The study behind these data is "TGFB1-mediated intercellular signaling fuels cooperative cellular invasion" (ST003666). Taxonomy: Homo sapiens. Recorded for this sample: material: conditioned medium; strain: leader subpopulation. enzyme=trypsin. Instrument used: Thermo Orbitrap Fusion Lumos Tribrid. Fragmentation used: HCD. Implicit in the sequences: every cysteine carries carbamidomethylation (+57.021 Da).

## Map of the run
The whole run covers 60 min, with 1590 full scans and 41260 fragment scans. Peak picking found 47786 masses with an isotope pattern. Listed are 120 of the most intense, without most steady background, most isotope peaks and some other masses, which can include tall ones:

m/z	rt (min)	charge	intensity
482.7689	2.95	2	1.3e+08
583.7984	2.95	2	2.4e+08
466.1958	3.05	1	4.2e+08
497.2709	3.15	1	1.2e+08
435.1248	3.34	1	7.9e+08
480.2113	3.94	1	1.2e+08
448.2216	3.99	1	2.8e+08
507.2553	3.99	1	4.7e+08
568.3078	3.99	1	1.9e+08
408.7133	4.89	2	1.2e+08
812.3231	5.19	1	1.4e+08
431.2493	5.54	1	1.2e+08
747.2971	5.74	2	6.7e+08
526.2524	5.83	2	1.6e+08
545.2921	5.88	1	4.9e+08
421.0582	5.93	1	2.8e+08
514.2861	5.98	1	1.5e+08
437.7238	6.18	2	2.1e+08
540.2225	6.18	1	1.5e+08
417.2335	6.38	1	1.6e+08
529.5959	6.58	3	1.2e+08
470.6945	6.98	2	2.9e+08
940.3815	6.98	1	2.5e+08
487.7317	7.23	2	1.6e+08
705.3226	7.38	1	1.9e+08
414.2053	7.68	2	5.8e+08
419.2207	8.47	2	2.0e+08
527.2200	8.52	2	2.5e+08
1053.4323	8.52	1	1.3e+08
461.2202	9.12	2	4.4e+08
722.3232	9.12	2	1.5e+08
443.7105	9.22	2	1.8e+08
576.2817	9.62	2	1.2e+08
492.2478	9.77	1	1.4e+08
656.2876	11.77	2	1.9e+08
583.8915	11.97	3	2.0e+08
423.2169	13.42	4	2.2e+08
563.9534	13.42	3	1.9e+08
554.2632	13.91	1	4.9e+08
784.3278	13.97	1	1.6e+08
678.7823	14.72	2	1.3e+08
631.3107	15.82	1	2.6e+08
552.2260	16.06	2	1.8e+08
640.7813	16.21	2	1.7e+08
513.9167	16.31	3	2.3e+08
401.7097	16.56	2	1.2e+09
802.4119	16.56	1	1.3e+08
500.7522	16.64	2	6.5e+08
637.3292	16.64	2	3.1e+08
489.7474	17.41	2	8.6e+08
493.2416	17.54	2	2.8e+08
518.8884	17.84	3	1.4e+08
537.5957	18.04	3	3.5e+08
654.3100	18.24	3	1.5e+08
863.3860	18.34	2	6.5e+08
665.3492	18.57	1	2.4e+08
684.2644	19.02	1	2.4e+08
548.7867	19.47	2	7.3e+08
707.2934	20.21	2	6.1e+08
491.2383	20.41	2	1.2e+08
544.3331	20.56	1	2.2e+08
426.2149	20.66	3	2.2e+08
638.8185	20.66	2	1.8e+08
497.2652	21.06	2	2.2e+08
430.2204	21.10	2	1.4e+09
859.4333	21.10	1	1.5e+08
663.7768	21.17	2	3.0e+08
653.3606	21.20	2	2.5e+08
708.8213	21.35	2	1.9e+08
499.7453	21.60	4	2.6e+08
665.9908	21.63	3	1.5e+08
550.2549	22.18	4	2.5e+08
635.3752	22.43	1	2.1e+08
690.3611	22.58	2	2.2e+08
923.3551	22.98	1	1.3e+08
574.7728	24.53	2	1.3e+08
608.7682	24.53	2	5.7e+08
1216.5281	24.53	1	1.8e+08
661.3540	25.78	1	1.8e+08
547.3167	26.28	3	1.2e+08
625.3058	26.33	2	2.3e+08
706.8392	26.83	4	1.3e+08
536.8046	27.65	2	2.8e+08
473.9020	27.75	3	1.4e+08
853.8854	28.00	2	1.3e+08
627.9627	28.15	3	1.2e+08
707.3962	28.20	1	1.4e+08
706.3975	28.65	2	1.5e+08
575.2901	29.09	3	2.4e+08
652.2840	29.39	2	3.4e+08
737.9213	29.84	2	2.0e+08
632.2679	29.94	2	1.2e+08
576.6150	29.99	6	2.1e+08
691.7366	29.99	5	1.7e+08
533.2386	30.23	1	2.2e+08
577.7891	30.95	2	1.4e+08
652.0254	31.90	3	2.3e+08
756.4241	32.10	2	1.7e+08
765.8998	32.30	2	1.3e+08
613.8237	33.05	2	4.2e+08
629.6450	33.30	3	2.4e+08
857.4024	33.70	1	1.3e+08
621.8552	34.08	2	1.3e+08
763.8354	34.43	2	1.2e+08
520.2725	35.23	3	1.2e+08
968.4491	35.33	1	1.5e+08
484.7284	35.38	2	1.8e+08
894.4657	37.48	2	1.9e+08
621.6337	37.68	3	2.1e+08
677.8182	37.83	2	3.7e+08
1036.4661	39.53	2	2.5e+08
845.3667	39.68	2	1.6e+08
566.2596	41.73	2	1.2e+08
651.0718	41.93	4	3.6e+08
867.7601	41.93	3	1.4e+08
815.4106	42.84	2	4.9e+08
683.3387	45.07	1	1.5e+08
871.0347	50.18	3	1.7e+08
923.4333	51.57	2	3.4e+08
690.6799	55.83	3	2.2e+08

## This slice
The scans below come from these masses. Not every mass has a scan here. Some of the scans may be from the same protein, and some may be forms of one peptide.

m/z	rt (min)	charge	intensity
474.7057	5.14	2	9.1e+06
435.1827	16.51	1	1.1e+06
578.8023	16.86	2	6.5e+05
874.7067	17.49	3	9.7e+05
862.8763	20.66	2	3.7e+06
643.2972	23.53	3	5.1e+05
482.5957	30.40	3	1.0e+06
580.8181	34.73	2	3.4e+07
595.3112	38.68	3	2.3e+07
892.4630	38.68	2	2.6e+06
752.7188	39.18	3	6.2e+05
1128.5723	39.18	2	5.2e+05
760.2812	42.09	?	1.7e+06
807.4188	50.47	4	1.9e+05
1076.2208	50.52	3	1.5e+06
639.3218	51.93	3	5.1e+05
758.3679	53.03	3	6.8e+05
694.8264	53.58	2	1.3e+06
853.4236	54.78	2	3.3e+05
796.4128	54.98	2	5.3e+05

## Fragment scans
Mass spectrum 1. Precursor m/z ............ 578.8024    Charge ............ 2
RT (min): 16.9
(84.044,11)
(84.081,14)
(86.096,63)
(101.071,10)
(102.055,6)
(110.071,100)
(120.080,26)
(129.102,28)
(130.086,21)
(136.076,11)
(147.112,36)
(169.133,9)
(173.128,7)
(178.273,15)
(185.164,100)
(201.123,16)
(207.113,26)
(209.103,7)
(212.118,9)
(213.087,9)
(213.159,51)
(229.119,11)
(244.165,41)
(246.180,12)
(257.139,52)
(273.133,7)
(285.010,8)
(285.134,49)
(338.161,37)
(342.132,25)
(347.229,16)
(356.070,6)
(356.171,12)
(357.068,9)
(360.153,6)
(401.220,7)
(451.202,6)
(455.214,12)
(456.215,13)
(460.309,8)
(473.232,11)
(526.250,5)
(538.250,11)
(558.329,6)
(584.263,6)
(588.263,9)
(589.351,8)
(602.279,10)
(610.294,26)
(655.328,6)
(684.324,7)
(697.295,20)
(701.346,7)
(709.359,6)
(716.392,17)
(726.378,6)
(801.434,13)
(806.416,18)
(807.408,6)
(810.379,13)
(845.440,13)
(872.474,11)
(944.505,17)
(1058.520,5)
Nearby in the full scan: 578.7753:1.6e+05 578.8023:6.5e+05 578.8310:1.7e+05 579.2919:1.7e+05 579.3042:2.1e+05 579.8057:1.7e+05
Top hit: HFAPDELTVK
Match confidence: 0.99
Runners-up: none found
Source protein: Heat shock protein beta-1 (HSPB1, P04792)
Explained peaks:
147.112,y1
246.180,y2
347.229,y3
460.309,y4
589.351,y5
801.434,y7
401.220,y7^2
872.474,y8
285.134,b2
356.171,b3
697.295,b6
810.379,b7
456.215,b8^2
129.102,y1-H2O
130.086,y1-NH3
338.161,b3-H2O
257.139,a2
173.128,int. TV-CO
201.123,int. TV
213.087,int. PD
342.132,int. PDE
455.214,int. PDEL
655.328,int. PDELTV
84.044,imm(E-H2O)
84.081,imm(K-NH3)
86.096,imm(L/I)
102.055,imm(E)
110.071,imm(H)
120.080,imm(F)

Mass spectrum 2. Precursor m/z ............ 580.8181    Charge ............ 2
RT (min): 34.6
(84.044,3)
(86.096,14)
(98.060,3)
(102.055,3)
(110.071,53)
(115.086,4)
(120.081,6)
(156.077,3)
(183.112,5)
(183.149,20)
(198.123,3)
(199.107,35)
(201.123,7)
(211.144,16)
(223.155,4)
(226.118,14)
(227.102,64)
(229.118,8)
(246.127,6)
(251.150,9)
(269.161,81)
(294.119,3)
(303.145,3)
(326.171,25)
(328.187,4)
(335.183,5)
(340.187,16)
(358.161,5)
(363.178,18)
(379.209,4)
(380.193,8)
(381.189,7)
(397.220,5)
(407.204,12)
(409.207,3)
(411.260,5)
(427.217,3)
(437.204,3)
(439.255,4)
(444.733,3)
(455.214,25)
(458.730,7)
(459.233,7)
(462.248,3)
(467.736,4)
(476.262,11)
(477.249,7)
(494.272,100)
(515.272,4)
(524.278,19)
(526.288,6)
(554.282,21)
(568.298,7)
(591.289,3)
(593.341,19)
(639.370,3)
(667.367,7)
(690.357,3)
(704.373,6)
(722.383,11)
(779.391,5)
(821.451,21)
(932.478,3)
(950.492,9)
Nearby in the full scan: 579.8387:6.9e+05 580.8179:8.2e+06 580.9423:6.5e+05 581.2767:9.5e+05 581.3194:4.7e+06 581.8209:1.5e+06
Top hit: LPEVEVPQHL
Match confidence: 0.99
Runners-up: none found
Source protein: Nucleobindin-1 (NUCB1, Q02818)
Explained peaks:
269.161,y2
397.220,y3
494.272,y4
593.341,y5
722.383,y6
821.451,y7
950.492,y8
524.278,y9^2
211.144,b2
340.187,b3
439.255,b4
568.298,b5
667.367,b6
515.272,b9^2
251.150,y2-H2O
379.209,y3-H2O
380.193,y3-NH3
476.262,y4-H2O
477.249,y4-NH3
704.373,y6-H2O
932.478,y8-H2O
183.149,a2
411.260,a4
639.370,a6
198.123,int. PQ-CO
199.107,int. PE-CO
201.123,int. EV-CO
226.118,int. PQ
227.102,int. PE
229.118,int. EV
326.171,int. PEV
328.187,int. VEV
358.161,int. EVE
363.178,int. PQH
455.214,int. PEVE
462.248,int. VPQH
554.282,int. PEVEV
84.044,imm(E-H2O)
86.096,imm(L/I)
102.055,imm(E)
110.071,imm(H)

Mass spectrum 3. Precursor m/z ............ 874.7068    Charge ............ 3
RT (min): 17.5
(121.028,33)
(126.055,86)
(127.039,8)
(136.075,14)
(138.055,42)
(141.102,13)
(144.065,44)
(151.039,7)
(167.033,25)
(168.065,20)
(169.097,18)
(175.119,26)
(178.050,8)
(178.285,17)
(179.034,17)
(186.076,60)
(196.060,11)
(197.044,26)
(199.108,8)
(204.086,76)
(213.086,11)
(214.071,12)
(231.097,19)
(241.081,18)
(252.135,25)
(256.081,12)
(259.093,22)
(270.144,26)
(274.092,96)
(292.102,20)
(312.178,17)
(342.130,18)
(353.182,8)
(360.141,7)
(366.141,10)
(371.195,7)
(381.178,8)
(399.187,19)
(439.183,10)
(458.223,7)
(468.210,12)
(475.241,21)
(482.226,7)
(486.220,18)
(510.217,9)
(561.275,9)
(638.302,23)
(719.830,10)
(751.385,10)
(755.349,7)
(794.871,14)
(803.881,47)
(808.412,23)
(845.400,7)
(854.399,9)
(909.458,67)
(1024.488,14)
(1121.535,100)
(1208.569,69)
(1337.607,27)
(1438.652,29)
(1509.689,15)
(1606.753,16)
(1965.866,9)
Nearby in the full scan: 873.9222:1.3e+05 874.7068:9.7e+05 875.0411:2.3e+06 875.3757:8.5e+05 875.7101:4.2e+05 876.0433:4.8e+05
Top hit: EETPATESPDTGLYYHR with O-linked sugar of composition HexNAc1Hex1NeuAc1 (+656.228 Da); the site is not settled
Match confidence: 0.90
Runners-up: none found
Source protein: Nucleobindin-1 (NUCB1, Q02818)
Explained peaks:
175.119,y1
312.178,y2
475.241,y3
638.302,y4
751.385,y5
808.412,y6
909.458,y7
1024.488,y8
1121.535,y9
561.275,y9^2
1208.569,y10
1337.607,y11
1438.652,y12
719.830,y12^2
1509.689,y13
755.349,y13^2
1606.753,y14
803.881,y14^2
854.399,y15^2
259.093,b2
360.141,b3
458.223,y3-NH3
794.871,y14-H2O^2
845.400,y15-H2O^2
241.081,b2-H2O
342.130,b3-H2O
439.183,b4-H2O
510.217,b5-H2O
231.097,a2
138.055,HexNAc fragment
144.065,HexNAc fragment
168.065,HexNAc-2H2O
186.076,HexNAc-H2O
204.086,HexNAc
274.092,NeuAc-H2O
292.102,NeuAc
366.141,HexHexNAc
1965.866,Y0
141.102,int. PA-CO
169.097,int. PA
199.108,int. TP
213.086,int. PD
252.135,int. TPA-H2O
270.144,int. TPA
371.195,int. TPAT
399.187,int. ETPA
486.220,int. PATES
136.075,imm(Y)

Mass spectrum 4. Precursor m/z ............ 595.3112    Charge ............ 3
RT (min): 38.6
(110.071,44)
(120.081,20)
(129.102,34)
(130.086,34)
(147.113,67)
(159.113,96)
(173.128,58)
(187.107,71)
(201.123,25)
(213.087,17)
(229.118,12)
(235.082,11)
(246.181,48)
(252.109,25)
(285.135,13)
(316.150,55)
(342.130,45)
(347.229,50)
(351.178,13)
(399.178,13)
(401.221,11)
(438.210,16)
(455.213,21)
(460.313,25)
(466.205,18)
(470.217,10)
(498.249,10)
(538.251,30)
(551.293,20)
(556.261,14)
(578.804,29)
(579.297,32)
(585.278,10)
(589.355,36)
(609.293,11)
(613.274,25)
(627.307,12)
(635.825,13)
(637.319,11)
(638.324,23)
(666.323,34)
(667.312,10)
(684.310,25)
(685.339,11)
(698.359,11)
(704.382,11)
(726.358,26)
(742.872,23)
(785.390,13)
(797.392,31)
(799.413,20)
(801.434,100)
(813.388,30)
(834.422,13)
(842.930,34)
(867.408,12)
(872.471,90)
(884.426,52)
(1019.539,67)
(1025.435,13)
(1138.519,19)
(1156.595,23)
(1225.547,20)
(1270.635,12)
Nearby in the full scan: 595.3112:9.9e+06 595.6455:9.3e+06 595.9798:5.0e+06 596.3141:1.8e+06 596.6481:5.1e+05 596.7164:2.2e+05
Compared with scan 1, this peptide measures about 627.32 Da heavier. The peaks in common include that scan's y1, y2, y3, y4, y5, y7, y7^2 and y8.
Top hit: VSLDVNHFAPDELTVK
Match confidence: 0.99
Runners-up: none found
Source protein: Heat shock protein beta-1 (HSPB1, P04792)
Explained peaks:
147.113,y1
246.181,y2
347.229,y3
460.313,y4
589.355,y5
704.382,y6
801.434,y7
401.221,y7^2
872.471,y8
1019.539,y9
1156.595,y10
578.804,y10^2
1270.635,y11
635.825,y11^2
742.872,y13^2
799.413,y14^2
842.930,y15^2
187.107,b2
129.102,y1-H2O
130.086,y1-NH3
627.307,y11-NH3^2
834.422,y15-NH3^2
159.113,a2
173.128,int. SL-CO
201.123,int. SL
213.087,int. PD
229.118,int. LD
252.109,int. NH
285.135,int. HF
316.150,int. SLD
342.130,int. PDE
351.178,int. VNH
399.178,int. NHF
455.213,int. PDEL
466.205,int. DVNH
470.217,int. NHFA
498.249,int. VNHF
556.261,int. PDELT
110.071,imm(H)
120.081,imm(F)

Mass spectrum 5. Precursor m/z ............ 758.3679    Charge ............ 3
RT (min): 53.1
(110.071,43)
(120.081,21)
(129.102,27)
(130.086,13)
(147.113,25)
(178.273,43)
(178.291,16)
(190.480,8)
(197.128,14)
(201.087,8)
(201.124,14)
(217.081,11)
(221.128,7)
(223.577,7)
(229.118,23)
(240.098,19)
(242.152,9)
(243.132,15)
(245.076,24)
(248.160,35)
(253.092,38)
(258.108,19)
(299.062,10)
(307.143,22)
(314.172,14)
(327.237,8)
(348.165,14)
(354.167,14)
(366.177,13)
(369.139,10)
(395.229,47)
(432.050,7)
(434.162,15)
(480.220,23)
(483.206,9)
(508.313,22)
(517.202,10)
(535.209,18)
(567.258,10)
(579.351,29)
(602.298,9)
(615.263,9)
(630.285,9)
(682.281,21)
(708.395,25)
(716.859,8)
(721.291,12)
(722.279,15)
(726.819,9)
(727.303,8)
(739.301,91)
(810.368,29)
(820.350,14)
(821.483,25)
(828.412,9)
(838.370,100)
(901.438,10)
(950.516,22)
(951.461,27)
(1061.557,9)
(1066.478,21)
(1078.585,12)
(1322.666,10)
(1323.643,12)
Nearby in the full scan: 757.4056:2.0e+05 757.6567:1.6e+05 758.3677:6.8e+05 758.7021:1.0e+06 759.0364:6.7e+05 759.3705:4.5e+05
Top hit: HDINSDGVLDEQELEALFTK
Match confidence: 0.99
Runners-up: none found
Source protein: Nucleobindin-1 (NUCB1, Q02818)
Explained peaks:
147.113,y1
248.160,y2
395.229,y3
508.313,y4
579.351,y5
708.395,y6
821.483,y7
950.516,y8
1078.585,y9
1322.666,y11
253.092,b2
366.177,b3
480.220,b4
567.258,b5
682.281,b6
739.301,b7
838.370,b8
951.461,b9
1066.478,b10
726.819,b13^2
129.102,y1-H2O
130.086,y1-NH3
1061.557,y9-NH3
348.165,b3-H2O
721.291,b7-H2O
722.279,b7-NH3
820.350,b8-H2O
201.087,int. EA
201.124,int. DI-CO
217.081,int. DE-CO
229.118,int. DI
240.098,int. EQ-H2O
243.132,int. EL
245.076,int. DE
258.108,int. EQ
314.172,int. LEA
110.071,imm(H)
120.081,imm(F)

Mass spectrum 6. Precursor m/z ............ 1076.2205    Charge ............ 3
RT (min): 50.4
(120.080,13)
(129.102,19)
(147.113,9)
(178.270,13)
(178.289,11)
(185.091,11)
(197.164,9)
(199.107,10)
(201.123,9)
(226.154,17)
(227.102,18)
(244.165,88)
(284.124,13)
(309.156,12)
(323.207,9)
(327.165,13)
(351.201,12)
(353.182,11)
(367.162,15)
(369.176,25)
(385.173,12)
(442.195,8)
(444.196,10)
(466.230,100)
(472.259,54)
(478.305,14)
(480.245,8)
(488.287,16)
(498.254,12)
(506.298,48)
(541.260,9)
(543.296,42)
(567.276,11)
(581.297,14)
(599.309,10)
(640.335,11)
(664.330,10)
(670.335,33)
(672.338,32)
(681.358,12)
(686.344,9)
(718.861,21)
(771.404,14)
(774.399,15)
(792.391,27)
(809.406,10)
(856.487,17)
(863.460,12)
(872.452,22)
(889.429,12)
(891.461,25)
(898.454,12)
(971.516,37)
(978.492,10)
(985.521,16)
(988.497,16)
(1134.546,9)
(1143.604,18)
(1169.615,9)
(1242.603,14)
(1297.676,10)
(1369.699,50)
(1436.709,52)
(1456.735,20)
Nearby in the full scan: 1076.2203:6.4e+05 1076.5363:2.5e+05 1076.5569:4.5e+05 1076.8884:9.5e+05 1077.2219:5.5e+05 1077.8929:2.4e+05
Top hit: KYTLPPGVDPTQVSSSLSPEGTLTVEAPMPK
Match confidence: 0.99
Runners-up: none found
Source protein: Heat shock protein beta-1 (HSPB1, P04792)
Explained peaks:
147.113,y1
244.165,y2
472.259,y4
543.296,y5
672.338,y6
771.404,y7
872.452,y8
1143.604,y11
1369.699,y13
1456.735,y14
506.298,b4
856.487,b8
971.516,b9
1169.615,b11
1297.676,b12
129.102,y1-H2O
226.154,y2-H2O
488.287,b4-H2O
640.335,b12-H2O^2
478.305,a4
185.091,int. SP
199.107,int. PT
201.123,int. SL
227.102,int. PE
284.124,int. PEG
309.156,int. PTQ-H2O
327.165,int. PTQ
351.201,int. PPGV
369.176,int. PGVD
385.173,int. PEGT
442.195,int. DPTQ
466.230,int. PPGVD
498.254,int. PEGTL
567.276,int. PGVDPT

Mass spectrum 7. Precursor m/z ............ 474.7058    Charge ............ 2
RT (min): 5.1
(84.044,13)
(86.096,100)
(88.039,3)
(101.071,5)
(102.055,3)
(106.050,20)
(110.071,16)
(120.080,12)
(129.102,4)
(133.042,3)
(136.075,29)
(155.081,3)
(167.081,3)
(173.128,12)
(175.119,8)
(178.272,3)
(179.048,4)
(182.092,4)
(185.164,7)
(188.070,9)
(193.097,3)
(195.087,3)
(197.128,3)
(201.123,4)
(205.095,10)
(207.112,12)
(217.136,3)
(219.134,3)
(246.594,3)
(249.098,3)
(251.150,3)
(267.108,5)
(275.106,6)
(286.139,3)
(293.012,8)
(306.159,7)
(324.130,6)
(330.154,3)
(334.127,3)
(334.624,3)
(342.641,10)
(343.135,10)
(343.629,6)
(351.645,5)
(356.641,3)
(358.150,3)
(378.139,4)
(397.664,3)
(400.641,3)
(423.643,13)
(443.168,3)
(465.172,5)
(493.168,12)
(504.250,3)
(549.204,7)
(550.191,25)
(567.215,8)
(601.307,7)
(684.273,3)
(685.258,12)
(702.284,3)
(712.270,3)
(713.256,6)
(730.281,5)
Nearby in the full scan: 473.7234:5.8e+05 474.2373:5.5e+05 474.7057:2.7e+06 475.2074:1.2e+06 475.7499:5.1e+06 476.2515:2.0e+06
Top hit: QDEHGYIS
Match confidence: 0.40
Runners-up: none found
Source protein: Heat shock protein beta-1 (HSPB1, P04792), if the peptide is right
Explained peaks:
106.050,y1
219.134,y2
567.215,b5
730.281,b6
88.039,y1-H2O
201.123,y2-H2O
493.168,b4-NH3
246.594,b4-H2O^2
549.204,b5-H2O
550.191,b5-NH3
275.106,b5-H2O^2
712.270,b6-H2O
713.256,b6-NH3
356.641,b6-H2O^2
101.071,a1
702.284,a6
195.087,int. HG
249.098,int. EH-H2O
267.108,int. EH
324.130,int. EHG
358.150,int. HGY
84.044,imm(E-H2O)
86.096,imm(L/I)
102.055,imm(E)
110.071,imm(H)
136.075,imm(Y)

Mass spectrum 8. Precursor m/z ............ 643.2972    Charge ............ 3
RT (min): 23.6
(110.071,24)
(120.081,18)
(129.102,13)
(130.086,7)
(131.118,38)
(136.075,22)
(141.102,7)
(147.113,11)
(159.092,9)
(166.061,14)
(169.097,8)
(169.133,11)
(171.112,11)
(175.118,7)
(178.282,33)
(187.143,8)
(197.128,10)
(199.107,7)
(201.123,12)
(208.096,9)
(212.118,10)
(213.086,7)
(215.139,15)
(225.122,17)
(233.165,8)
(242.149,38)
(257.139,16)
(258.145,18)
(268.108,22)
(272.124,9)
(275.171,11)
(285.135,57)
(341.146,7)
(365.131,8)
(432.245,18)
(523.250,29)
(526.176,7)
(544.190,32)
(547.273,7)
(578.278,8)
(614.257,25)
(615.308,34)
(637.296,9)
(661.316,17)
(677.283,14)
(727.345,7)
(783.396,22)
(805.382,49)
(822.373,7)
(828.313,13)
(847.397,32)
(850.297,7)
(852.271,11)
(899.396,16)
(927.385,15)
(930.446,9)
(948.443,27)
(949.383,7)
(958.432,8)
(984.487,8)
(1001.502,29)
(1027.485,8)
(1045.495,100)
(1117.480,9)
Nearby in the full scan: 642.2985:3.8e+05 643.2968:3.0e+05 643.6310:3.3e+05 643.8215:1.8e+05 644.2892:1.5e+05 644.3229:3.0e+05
Top hit: FHPDTDDVPVPAPAGDQK plus a sodium ion in place of a proton (+21.982 Da), site not determined
Match confidence: 0.40
Runners-up: none found
Source protein: Nucleobindin-1 (NUCB1, Q02818), if the peptide is right
Explained peaks:
147.113,y1
275.171,y2
637.296,y6
805.382,y8
1001.502,y10
822.373,y16^2
285.135,b2
828.313,b7
927.385,b8
129.102,y1-H2O
130.086,y1-NH3
258.145,y2-NH3
257.139,a2
899.396,a8
544.190,int. PDTDD
110.071,imm(H)
120.081,imm(F)

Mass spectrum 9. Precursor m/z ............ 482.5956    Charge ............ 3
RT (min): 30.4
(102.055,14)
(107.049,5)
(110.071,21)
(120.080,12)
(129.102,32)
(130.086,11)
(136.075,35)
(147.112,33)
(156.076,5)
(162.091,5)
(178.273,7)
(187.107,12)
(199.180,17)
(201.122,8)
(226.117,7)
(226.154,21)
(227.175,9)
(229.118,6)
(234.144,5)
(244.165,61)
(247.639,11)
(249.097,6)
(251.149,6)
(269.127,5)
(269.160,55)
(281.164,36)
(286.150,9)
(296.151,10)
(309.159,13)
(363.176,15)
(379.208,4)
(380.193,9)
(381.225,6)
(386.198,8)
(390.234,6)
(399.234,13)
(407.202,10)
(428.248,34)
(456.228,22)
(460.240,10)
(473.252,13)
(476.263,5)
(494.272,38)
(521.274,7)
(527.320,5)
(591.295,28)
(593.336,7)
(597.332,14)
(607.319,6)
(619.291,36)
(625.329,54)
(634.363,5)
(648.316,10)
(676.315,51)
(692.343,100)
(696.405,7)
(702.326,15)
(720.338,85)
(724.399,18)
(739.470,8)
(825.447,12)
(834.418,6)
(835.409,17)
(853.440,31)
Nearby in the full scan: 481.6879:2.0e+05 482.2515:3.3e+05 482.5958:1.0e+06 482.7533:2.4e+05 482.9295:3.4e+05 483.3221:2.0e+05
Relative to scan 2, the neutral mass is about 285.14 Da heavier. The peaks in common include that scan's y2, y4 and y5. Moved by the same mass: scan 2's b3 to 625.329 (b5 here), b4 to 724.399 (b6 here), b5 to 853.440 (b7 here).
Top hit: ERLPEVEVPQHL
Match confidence: 0.99
Runners-up: none found
Source protein: Nucleobindin-1 (NUCB1, Q02818)
Explained peaks:
269.160,y2
494.272,y4
247.639,y4^2
593.336,y5
286.150,b2
399.234,b3
625.329,b5
724.399,b6
853.440,b7
251.149,y2-H2O
379.208,y3-H2O
380.193,y3-NH3
476.263,y4-H2O
269.127,b2-NH3
381.225,b3-H2O
607.319,b5-H2O
102.055,a1
597.332,a5
696.405,a6
825.447,a7
363.176,int. PQH
110.071,imm(H)

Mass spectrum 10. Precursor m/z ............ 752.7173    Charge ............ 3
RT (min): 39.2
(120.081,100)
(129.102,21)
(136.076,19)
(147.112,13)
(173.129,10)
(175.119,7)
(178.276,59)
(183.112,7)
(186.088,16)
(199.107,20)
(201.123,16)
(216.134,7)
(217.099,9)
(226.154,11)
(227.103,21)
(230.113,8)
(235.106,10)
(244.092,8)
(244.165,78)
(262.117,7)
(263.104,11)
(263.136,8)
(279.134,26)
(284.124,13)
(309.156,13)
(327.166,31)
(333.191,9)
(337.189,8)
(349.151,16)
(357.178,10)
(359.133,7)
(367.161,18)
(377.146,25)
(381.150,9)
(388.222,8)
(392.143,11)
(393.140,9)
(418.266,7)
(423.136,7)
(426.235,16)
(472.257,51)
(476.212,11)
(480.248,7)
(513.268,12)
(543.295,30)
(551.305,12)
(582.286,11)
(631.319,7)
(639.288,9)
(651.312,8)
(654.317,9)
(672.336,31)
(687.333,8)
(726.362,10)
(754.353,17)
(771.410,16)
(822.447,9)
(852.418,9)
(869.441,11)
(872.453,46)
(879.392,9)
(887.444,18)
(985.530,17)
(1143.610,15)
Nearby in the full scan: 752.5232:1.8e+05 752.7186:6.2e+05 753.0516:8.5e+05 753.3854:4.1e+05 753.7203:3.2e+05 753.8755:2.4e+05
Against scan 6, this peptide measures about 970.51 Da lighter. Recurring here: scan 6's y1, y2, y4, y5, y6, y7, y8 and y11. Shifted by that mass: that scan's b11 to 199.107 (b2 here), b12 to 327.166 (b3 here).
Top hit: PTQVSSSLSPEGTLTVEAPMPK
Match confidence: 0.99
Runners-up: none found
Source protein: Heat shock protein beta-1 (HSPB1, P04792)
Explained peaks:
147.112,y1
244.165,y2
472.257,y4
543.295,y5
672.336,y6
771.410,y7
872.453,y8
985.530,y9
1143.610,y11
199.107,b2
327.166,b3
426.235,b4
513.268,b5
687.333,b7
887.444,b9
129.102,y1-H2O
226.154,y2-H2O
654.317,y6-H2O
309.156,b3-H2O
582.286,b6-H2O
869.441,b9-H2O
173.129,int. SL-CO
183.112,int. SL-H2O
201.123,int. SL
227.103,int. PE
230.113,int. TQ
284.124,int. PEG

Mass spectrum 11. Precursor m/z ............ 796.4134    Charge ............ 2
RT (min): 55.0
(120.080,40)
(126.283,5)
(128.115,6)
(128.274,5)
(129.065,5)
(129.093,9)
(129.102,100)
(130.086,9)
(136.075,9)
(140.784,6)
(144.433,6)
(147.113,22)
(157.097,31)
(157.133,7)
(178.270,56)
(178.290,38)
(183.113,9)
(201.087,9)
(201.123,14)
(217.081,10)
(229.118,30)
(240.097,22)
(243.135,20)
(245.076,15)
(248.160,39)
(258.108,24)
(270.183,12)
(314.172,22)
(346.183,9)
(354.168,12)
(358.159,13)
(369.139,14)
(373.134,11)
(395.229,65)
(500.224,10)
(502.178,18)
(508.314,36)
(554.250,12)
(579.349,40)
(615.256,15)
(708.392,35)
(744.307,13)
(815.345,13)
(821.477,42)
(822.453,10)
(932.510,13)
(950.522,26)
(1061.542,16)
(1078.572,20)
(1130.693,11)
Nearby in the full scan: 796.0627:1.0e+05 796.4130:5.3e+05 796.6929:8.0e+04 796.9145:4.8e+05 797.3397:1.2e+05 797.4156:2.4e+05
Against scan 5, this peptide measures about 681.27 Da lighter. Recurring here: that scan's y2, y3, y4, y5, y6, y7, y8 and y9. Shifted by that mass: that scan's b8 to 157.097 (b2 here).
Top hit: GVLDEQELEALFTK
Match confidence: 0.99
Runners-up: none found
Source protein: Nucleobindin-1 (NUCB1, Q02818)
Explained peaks:
147.113,y1
248.160,y2
395.229,y3
508.314,y4
579.349,y5
708.392,y6
821.477,y7
950.522,y8
1078.572,y9
157.097,b2
270.183,b3
130.086,y1-NH3
932.510,y8-H2O
1061.542,y9-NH3
129.102,a2
201.087,int. EA
201.123,int. LD-CO
217.081,int. DE-CO
229.118,int. LD
240.097,int. EQ-H2O
243.135,int. EL
245.076,int. DE
258.108,int. EQ
314.172,int. LEA
358.159,int. LDE
373.134,int. DEQ
502.178,int. DEQE
120.080,imm(F)

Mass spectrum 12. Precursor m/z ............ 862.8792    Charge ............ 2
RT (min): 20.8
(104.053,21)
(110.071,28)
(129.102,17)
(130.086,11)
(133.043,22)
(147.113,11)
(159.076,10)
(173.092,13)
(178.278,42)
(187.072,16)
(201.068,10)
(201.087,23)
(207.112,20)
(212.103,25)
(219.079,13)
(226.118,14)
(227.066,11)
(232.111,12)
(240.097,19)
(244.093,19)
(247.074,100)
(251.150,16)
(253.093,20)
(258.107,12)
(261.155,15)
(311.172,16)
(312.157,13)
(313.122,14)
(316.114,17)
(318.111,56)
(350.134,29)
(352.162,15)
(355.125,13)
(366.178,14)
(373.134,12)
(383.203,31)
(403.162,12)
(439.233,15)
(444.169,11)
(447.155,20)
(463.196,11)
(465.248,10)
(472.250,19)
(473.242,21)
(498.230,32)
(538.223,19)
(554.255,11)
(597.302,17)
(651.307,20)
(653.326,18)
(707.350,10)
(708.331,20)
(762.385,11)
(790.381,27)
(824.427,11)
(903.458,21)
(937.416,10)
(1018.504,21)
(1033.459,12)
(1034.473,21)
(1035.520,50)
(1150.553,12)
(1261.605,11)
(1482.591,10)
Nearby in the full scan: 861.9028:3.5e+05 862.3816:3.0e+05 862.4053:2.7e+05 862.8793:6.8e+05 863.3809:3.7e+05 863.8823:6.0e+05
Top hit: MDAEQDPNVQVDHLN
Match confidence: 0.99
Runners-up: none found
Source protein: Nucleobindin-1 (NUCB1, Q02818)
Explained peaks:
383.203,y3
498.230,y4
597.302,y5
824.427,y7
1035.520,y9
1150.553,y10
247.074,b2
318.111,b3
447.155,b4
366.178,y3-NH3
707.350,y6-H2O
708.331,y6-NH3
1018.504,y9-NH3
219.079,a2
311.172,int. PNV
316.114,int. DAE
352.162,int. VDH
355.125,int. EQD-H2O
373.134,int. EQD
439.233,int. PNVQ
444.169,int. DAEQ
465.248,int. VDHL
653.326,int. PNVQVD
104.053,imm(M)
110.071,imm(H)

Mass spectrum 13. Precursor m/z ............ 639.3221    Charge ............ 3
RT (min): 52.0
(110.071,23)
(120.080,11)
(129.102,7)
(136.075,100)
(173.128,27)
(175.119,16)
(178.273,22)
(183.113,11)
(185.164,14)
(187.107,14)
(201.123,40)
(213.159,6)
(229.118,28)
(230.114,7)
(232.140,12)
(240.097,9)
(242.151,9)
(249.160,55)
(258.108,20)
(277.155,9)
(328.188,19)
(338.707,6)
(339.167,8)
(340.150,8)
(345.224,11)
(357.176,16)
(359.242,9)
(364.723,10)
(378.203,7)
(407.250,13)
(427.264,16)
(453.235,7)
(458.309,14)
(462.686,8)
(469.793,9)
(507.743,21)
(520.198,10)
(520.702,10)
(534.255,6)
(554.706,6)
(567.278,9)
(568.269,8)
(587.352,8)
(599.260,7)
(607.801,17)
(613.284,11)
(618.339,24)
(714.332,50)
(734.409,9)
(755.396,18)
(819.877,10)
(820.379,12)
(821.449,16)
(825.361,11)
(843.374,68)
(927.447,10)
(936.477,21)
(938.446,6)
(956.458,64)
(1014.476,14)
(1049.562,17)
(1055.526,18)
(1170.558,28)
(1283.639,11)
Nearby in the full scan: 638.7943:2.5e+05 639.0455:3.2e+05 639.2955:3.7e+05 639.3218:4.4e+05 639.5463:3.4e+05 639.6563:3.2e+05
Top hit: YLQEVIDVLETD(-h2o)GHFR
Match confidence: 0.80
Runners-up: none found
Source protein: Nucleobindin-1 (NUCB1, Q02818), if the peptide is right
Explained peaks:
175.119,y1
613.284,y5
714.332,y6
843.374,y7
956.458,y8
1055.526,y9
1170.558,y10
1283.639,y11
277.155,b2
534.255,b4
825.361,y7-H2O
938.446,y8-H2O
249.160,a2
185.164,int. VI-CO
201.123,int. EV-CO
213.159,int. VI
229.118,int. EV
230.114,int. QE-CO
240.097,int. QE-H2O
242.151,int. LQ
258.108,int. QE
328.188,int. VID
339.167,int. QEV-H2O
357.176,int. QEV
110.071,imm(H)
120.080,imm(F)
136.075,imm(Y)

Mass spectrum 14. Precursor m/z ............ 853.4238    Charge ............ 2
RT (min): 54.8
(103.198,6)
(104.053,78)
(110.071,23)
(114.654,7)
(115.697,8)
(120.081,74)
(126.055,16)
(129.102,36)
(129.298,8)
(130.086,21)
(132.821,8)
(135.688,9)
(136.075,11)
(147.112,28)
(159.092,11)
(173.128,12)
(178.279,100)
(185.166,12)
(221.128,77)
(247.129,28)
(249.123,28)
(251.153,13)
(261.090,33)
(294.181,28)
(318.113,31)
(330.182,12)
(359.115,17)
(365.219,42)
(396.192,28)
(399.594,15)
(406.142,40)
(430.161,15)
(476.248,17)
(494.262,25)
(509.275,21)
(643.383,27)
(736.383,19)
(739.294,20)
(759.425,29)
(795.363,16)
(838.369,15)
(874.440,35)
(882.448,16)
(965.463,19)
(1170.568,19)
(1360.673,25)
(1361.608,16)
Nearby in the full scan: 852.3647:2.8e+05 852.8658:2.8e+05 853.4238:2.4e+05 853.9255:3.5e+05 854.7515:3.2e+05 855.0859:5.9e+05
Top hit: TFFILHDINSDGVLD
Match confidence: 0.99
Runners-up: none found
Source protein: Nucleobindin-1 (NUCB1, Q02818)
Explained peaks:
247.129,y2
249.123,b2
396.192,b3
509.275,b4
759.425,b6
874.440,b7
494.262,b8^2
1360.673,b12
221.128,a2
110.071,imm(H)
120.081,imm(F)

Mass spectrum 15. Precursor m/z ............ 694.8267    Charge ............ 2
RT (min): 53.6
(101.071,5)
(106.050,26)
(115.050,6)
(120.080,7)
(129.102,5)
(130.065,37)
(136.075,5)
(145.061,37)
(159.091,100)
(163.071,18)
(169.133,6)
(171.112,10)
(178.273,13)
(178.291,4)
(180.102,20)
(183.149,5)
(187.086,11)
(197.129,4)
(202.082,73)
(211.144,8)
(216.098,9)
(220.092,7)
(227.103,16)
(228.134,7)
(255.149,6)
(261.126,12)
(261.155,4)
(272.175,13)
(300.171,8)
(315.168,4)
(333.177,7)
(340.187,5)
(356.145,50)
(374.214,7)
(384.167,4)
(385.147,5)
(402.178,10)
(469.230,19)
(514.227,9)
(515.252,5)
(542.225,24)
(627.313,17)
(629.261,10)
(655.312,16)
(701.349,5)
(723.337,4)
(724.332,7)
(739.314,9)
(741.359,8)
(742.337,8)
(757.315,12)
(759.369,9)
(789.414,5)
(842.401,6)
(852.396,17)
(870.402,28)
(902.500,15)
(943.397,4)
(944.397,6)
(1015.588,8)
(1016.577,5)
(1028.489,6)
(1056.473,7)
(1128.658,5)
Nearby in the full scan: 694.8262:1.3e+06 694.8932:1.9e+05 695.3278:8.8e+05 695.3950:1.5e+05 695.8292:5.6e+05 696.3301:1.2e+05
Top hit: LPEEWSQWLGGS
Match confidence: 0.99
Runners-up: none found
Source protein: Heat shock protein beta-1 (HSPB1, P04792)
Explained peaks:
106.050,y1
163.071,y2
220.092,y3
333.177,y4
211.144,b2
340.187,b3
469.230,b4
655.312,b5
742.337,b6
870.402,b7
1056.473,b8
145.061,y2-H2O
202.082,y3-H2O
315.168,y4-H2O
724.332,b6-H2O
852.396,b7-H2O
183.149,a2
627.313,a5
842.401,a7
1028.489,a8
115.050,int. GG
171.112,int. LG
216.098,int. SQ
227.103,int. PE
228.134,int. LGG
272.175,int. WL-CO
300.171,int. WL
356.145,int. PEE
384.167,int. WSQ-H2O
402.178,int. WSQ
542.225,int. PEEW
757.315,int. PEEWSQ
101.071,imm(Q)
159.091,imm(W)

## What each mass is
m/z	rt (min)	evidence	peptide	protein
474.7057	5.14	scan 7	QDEHGYIS (only a guess)	HSPB1, if the peptide is right
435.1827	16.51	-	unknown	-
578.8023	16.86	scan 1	HFAPDELTVK	HSPB1
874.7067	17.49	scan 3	EETPATESPDTGLYYHR with O-linked sugar of composition HexNAc1Hex1NeuAc1 (+656.228 Da) (unlocalised)	NUCB1
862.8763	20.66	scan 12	MDAEQDPNVQVDHLN	NUCB1
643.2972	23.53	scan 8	FHPDTDDVPVPAPAGDQK and a sodium ion in place of a proton (+21.982 Da), position not fixed by the fragments (only a guess)	NUCB1, if the peptide is right
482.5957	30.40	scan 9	ERLPEVEVPQHL	NUCB1
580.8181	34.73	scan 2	LPEVEVPQHL	NUCB1
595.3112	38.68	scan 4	VSLDVNHFAPDELTVK	HSPB1
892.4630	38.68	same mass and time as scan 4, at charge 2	VSLDVNHFAPDELTVK	HSPB1
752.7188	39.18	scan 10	PTQVSSSLSPEGTLTVEAPMPK	HSPB1
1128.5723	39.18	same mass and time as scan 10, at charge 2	PTQVSSSLSPEGTLTVEAPMPK	HSPB1
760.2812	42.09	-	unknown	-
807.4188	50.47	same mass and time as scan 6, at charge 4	KYTLPPGVDPTQVSSSLSPEGTLTVEAPMPK	HSPB1
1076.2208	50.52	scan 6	KYTLPPGVDPTQVSSSLSPEGTLTVEAPMPK	HSPB1
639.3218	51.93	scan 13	YLQEVIDVLETD(-h2o)GHFR (uncertain)	NUCB1, if the peptide is right
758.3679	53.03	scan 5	HDINSDGVLDEQELEALFTK	NUCB1
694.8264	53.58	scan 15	LPEEWSQWLGGS	HSPB1
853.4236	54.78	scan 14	TFFILHDINSDGVLD	NUCB1
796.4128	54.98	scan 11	GVLDEQELEALFTK	NUCB1

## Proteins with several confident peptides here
- Scans 1, 4, 6, 10 and 15: 5 peptides of Heat shock protein beta-1 (HSPB1, P04792). These scans cover residues 38-49, 97-112 and 141-171 of its 205 residues. Scan 7 may belong here too.
- Scans 2, 3, 5, 9, 11, 12 and 14: 7 peptides of Nucleobindin-1 (NUCB1, Q02818). These scans cover residues 37-53, 119-133, 247-271 and 450-461 of its 461 residues. Scans 8 and 13 may belong here too.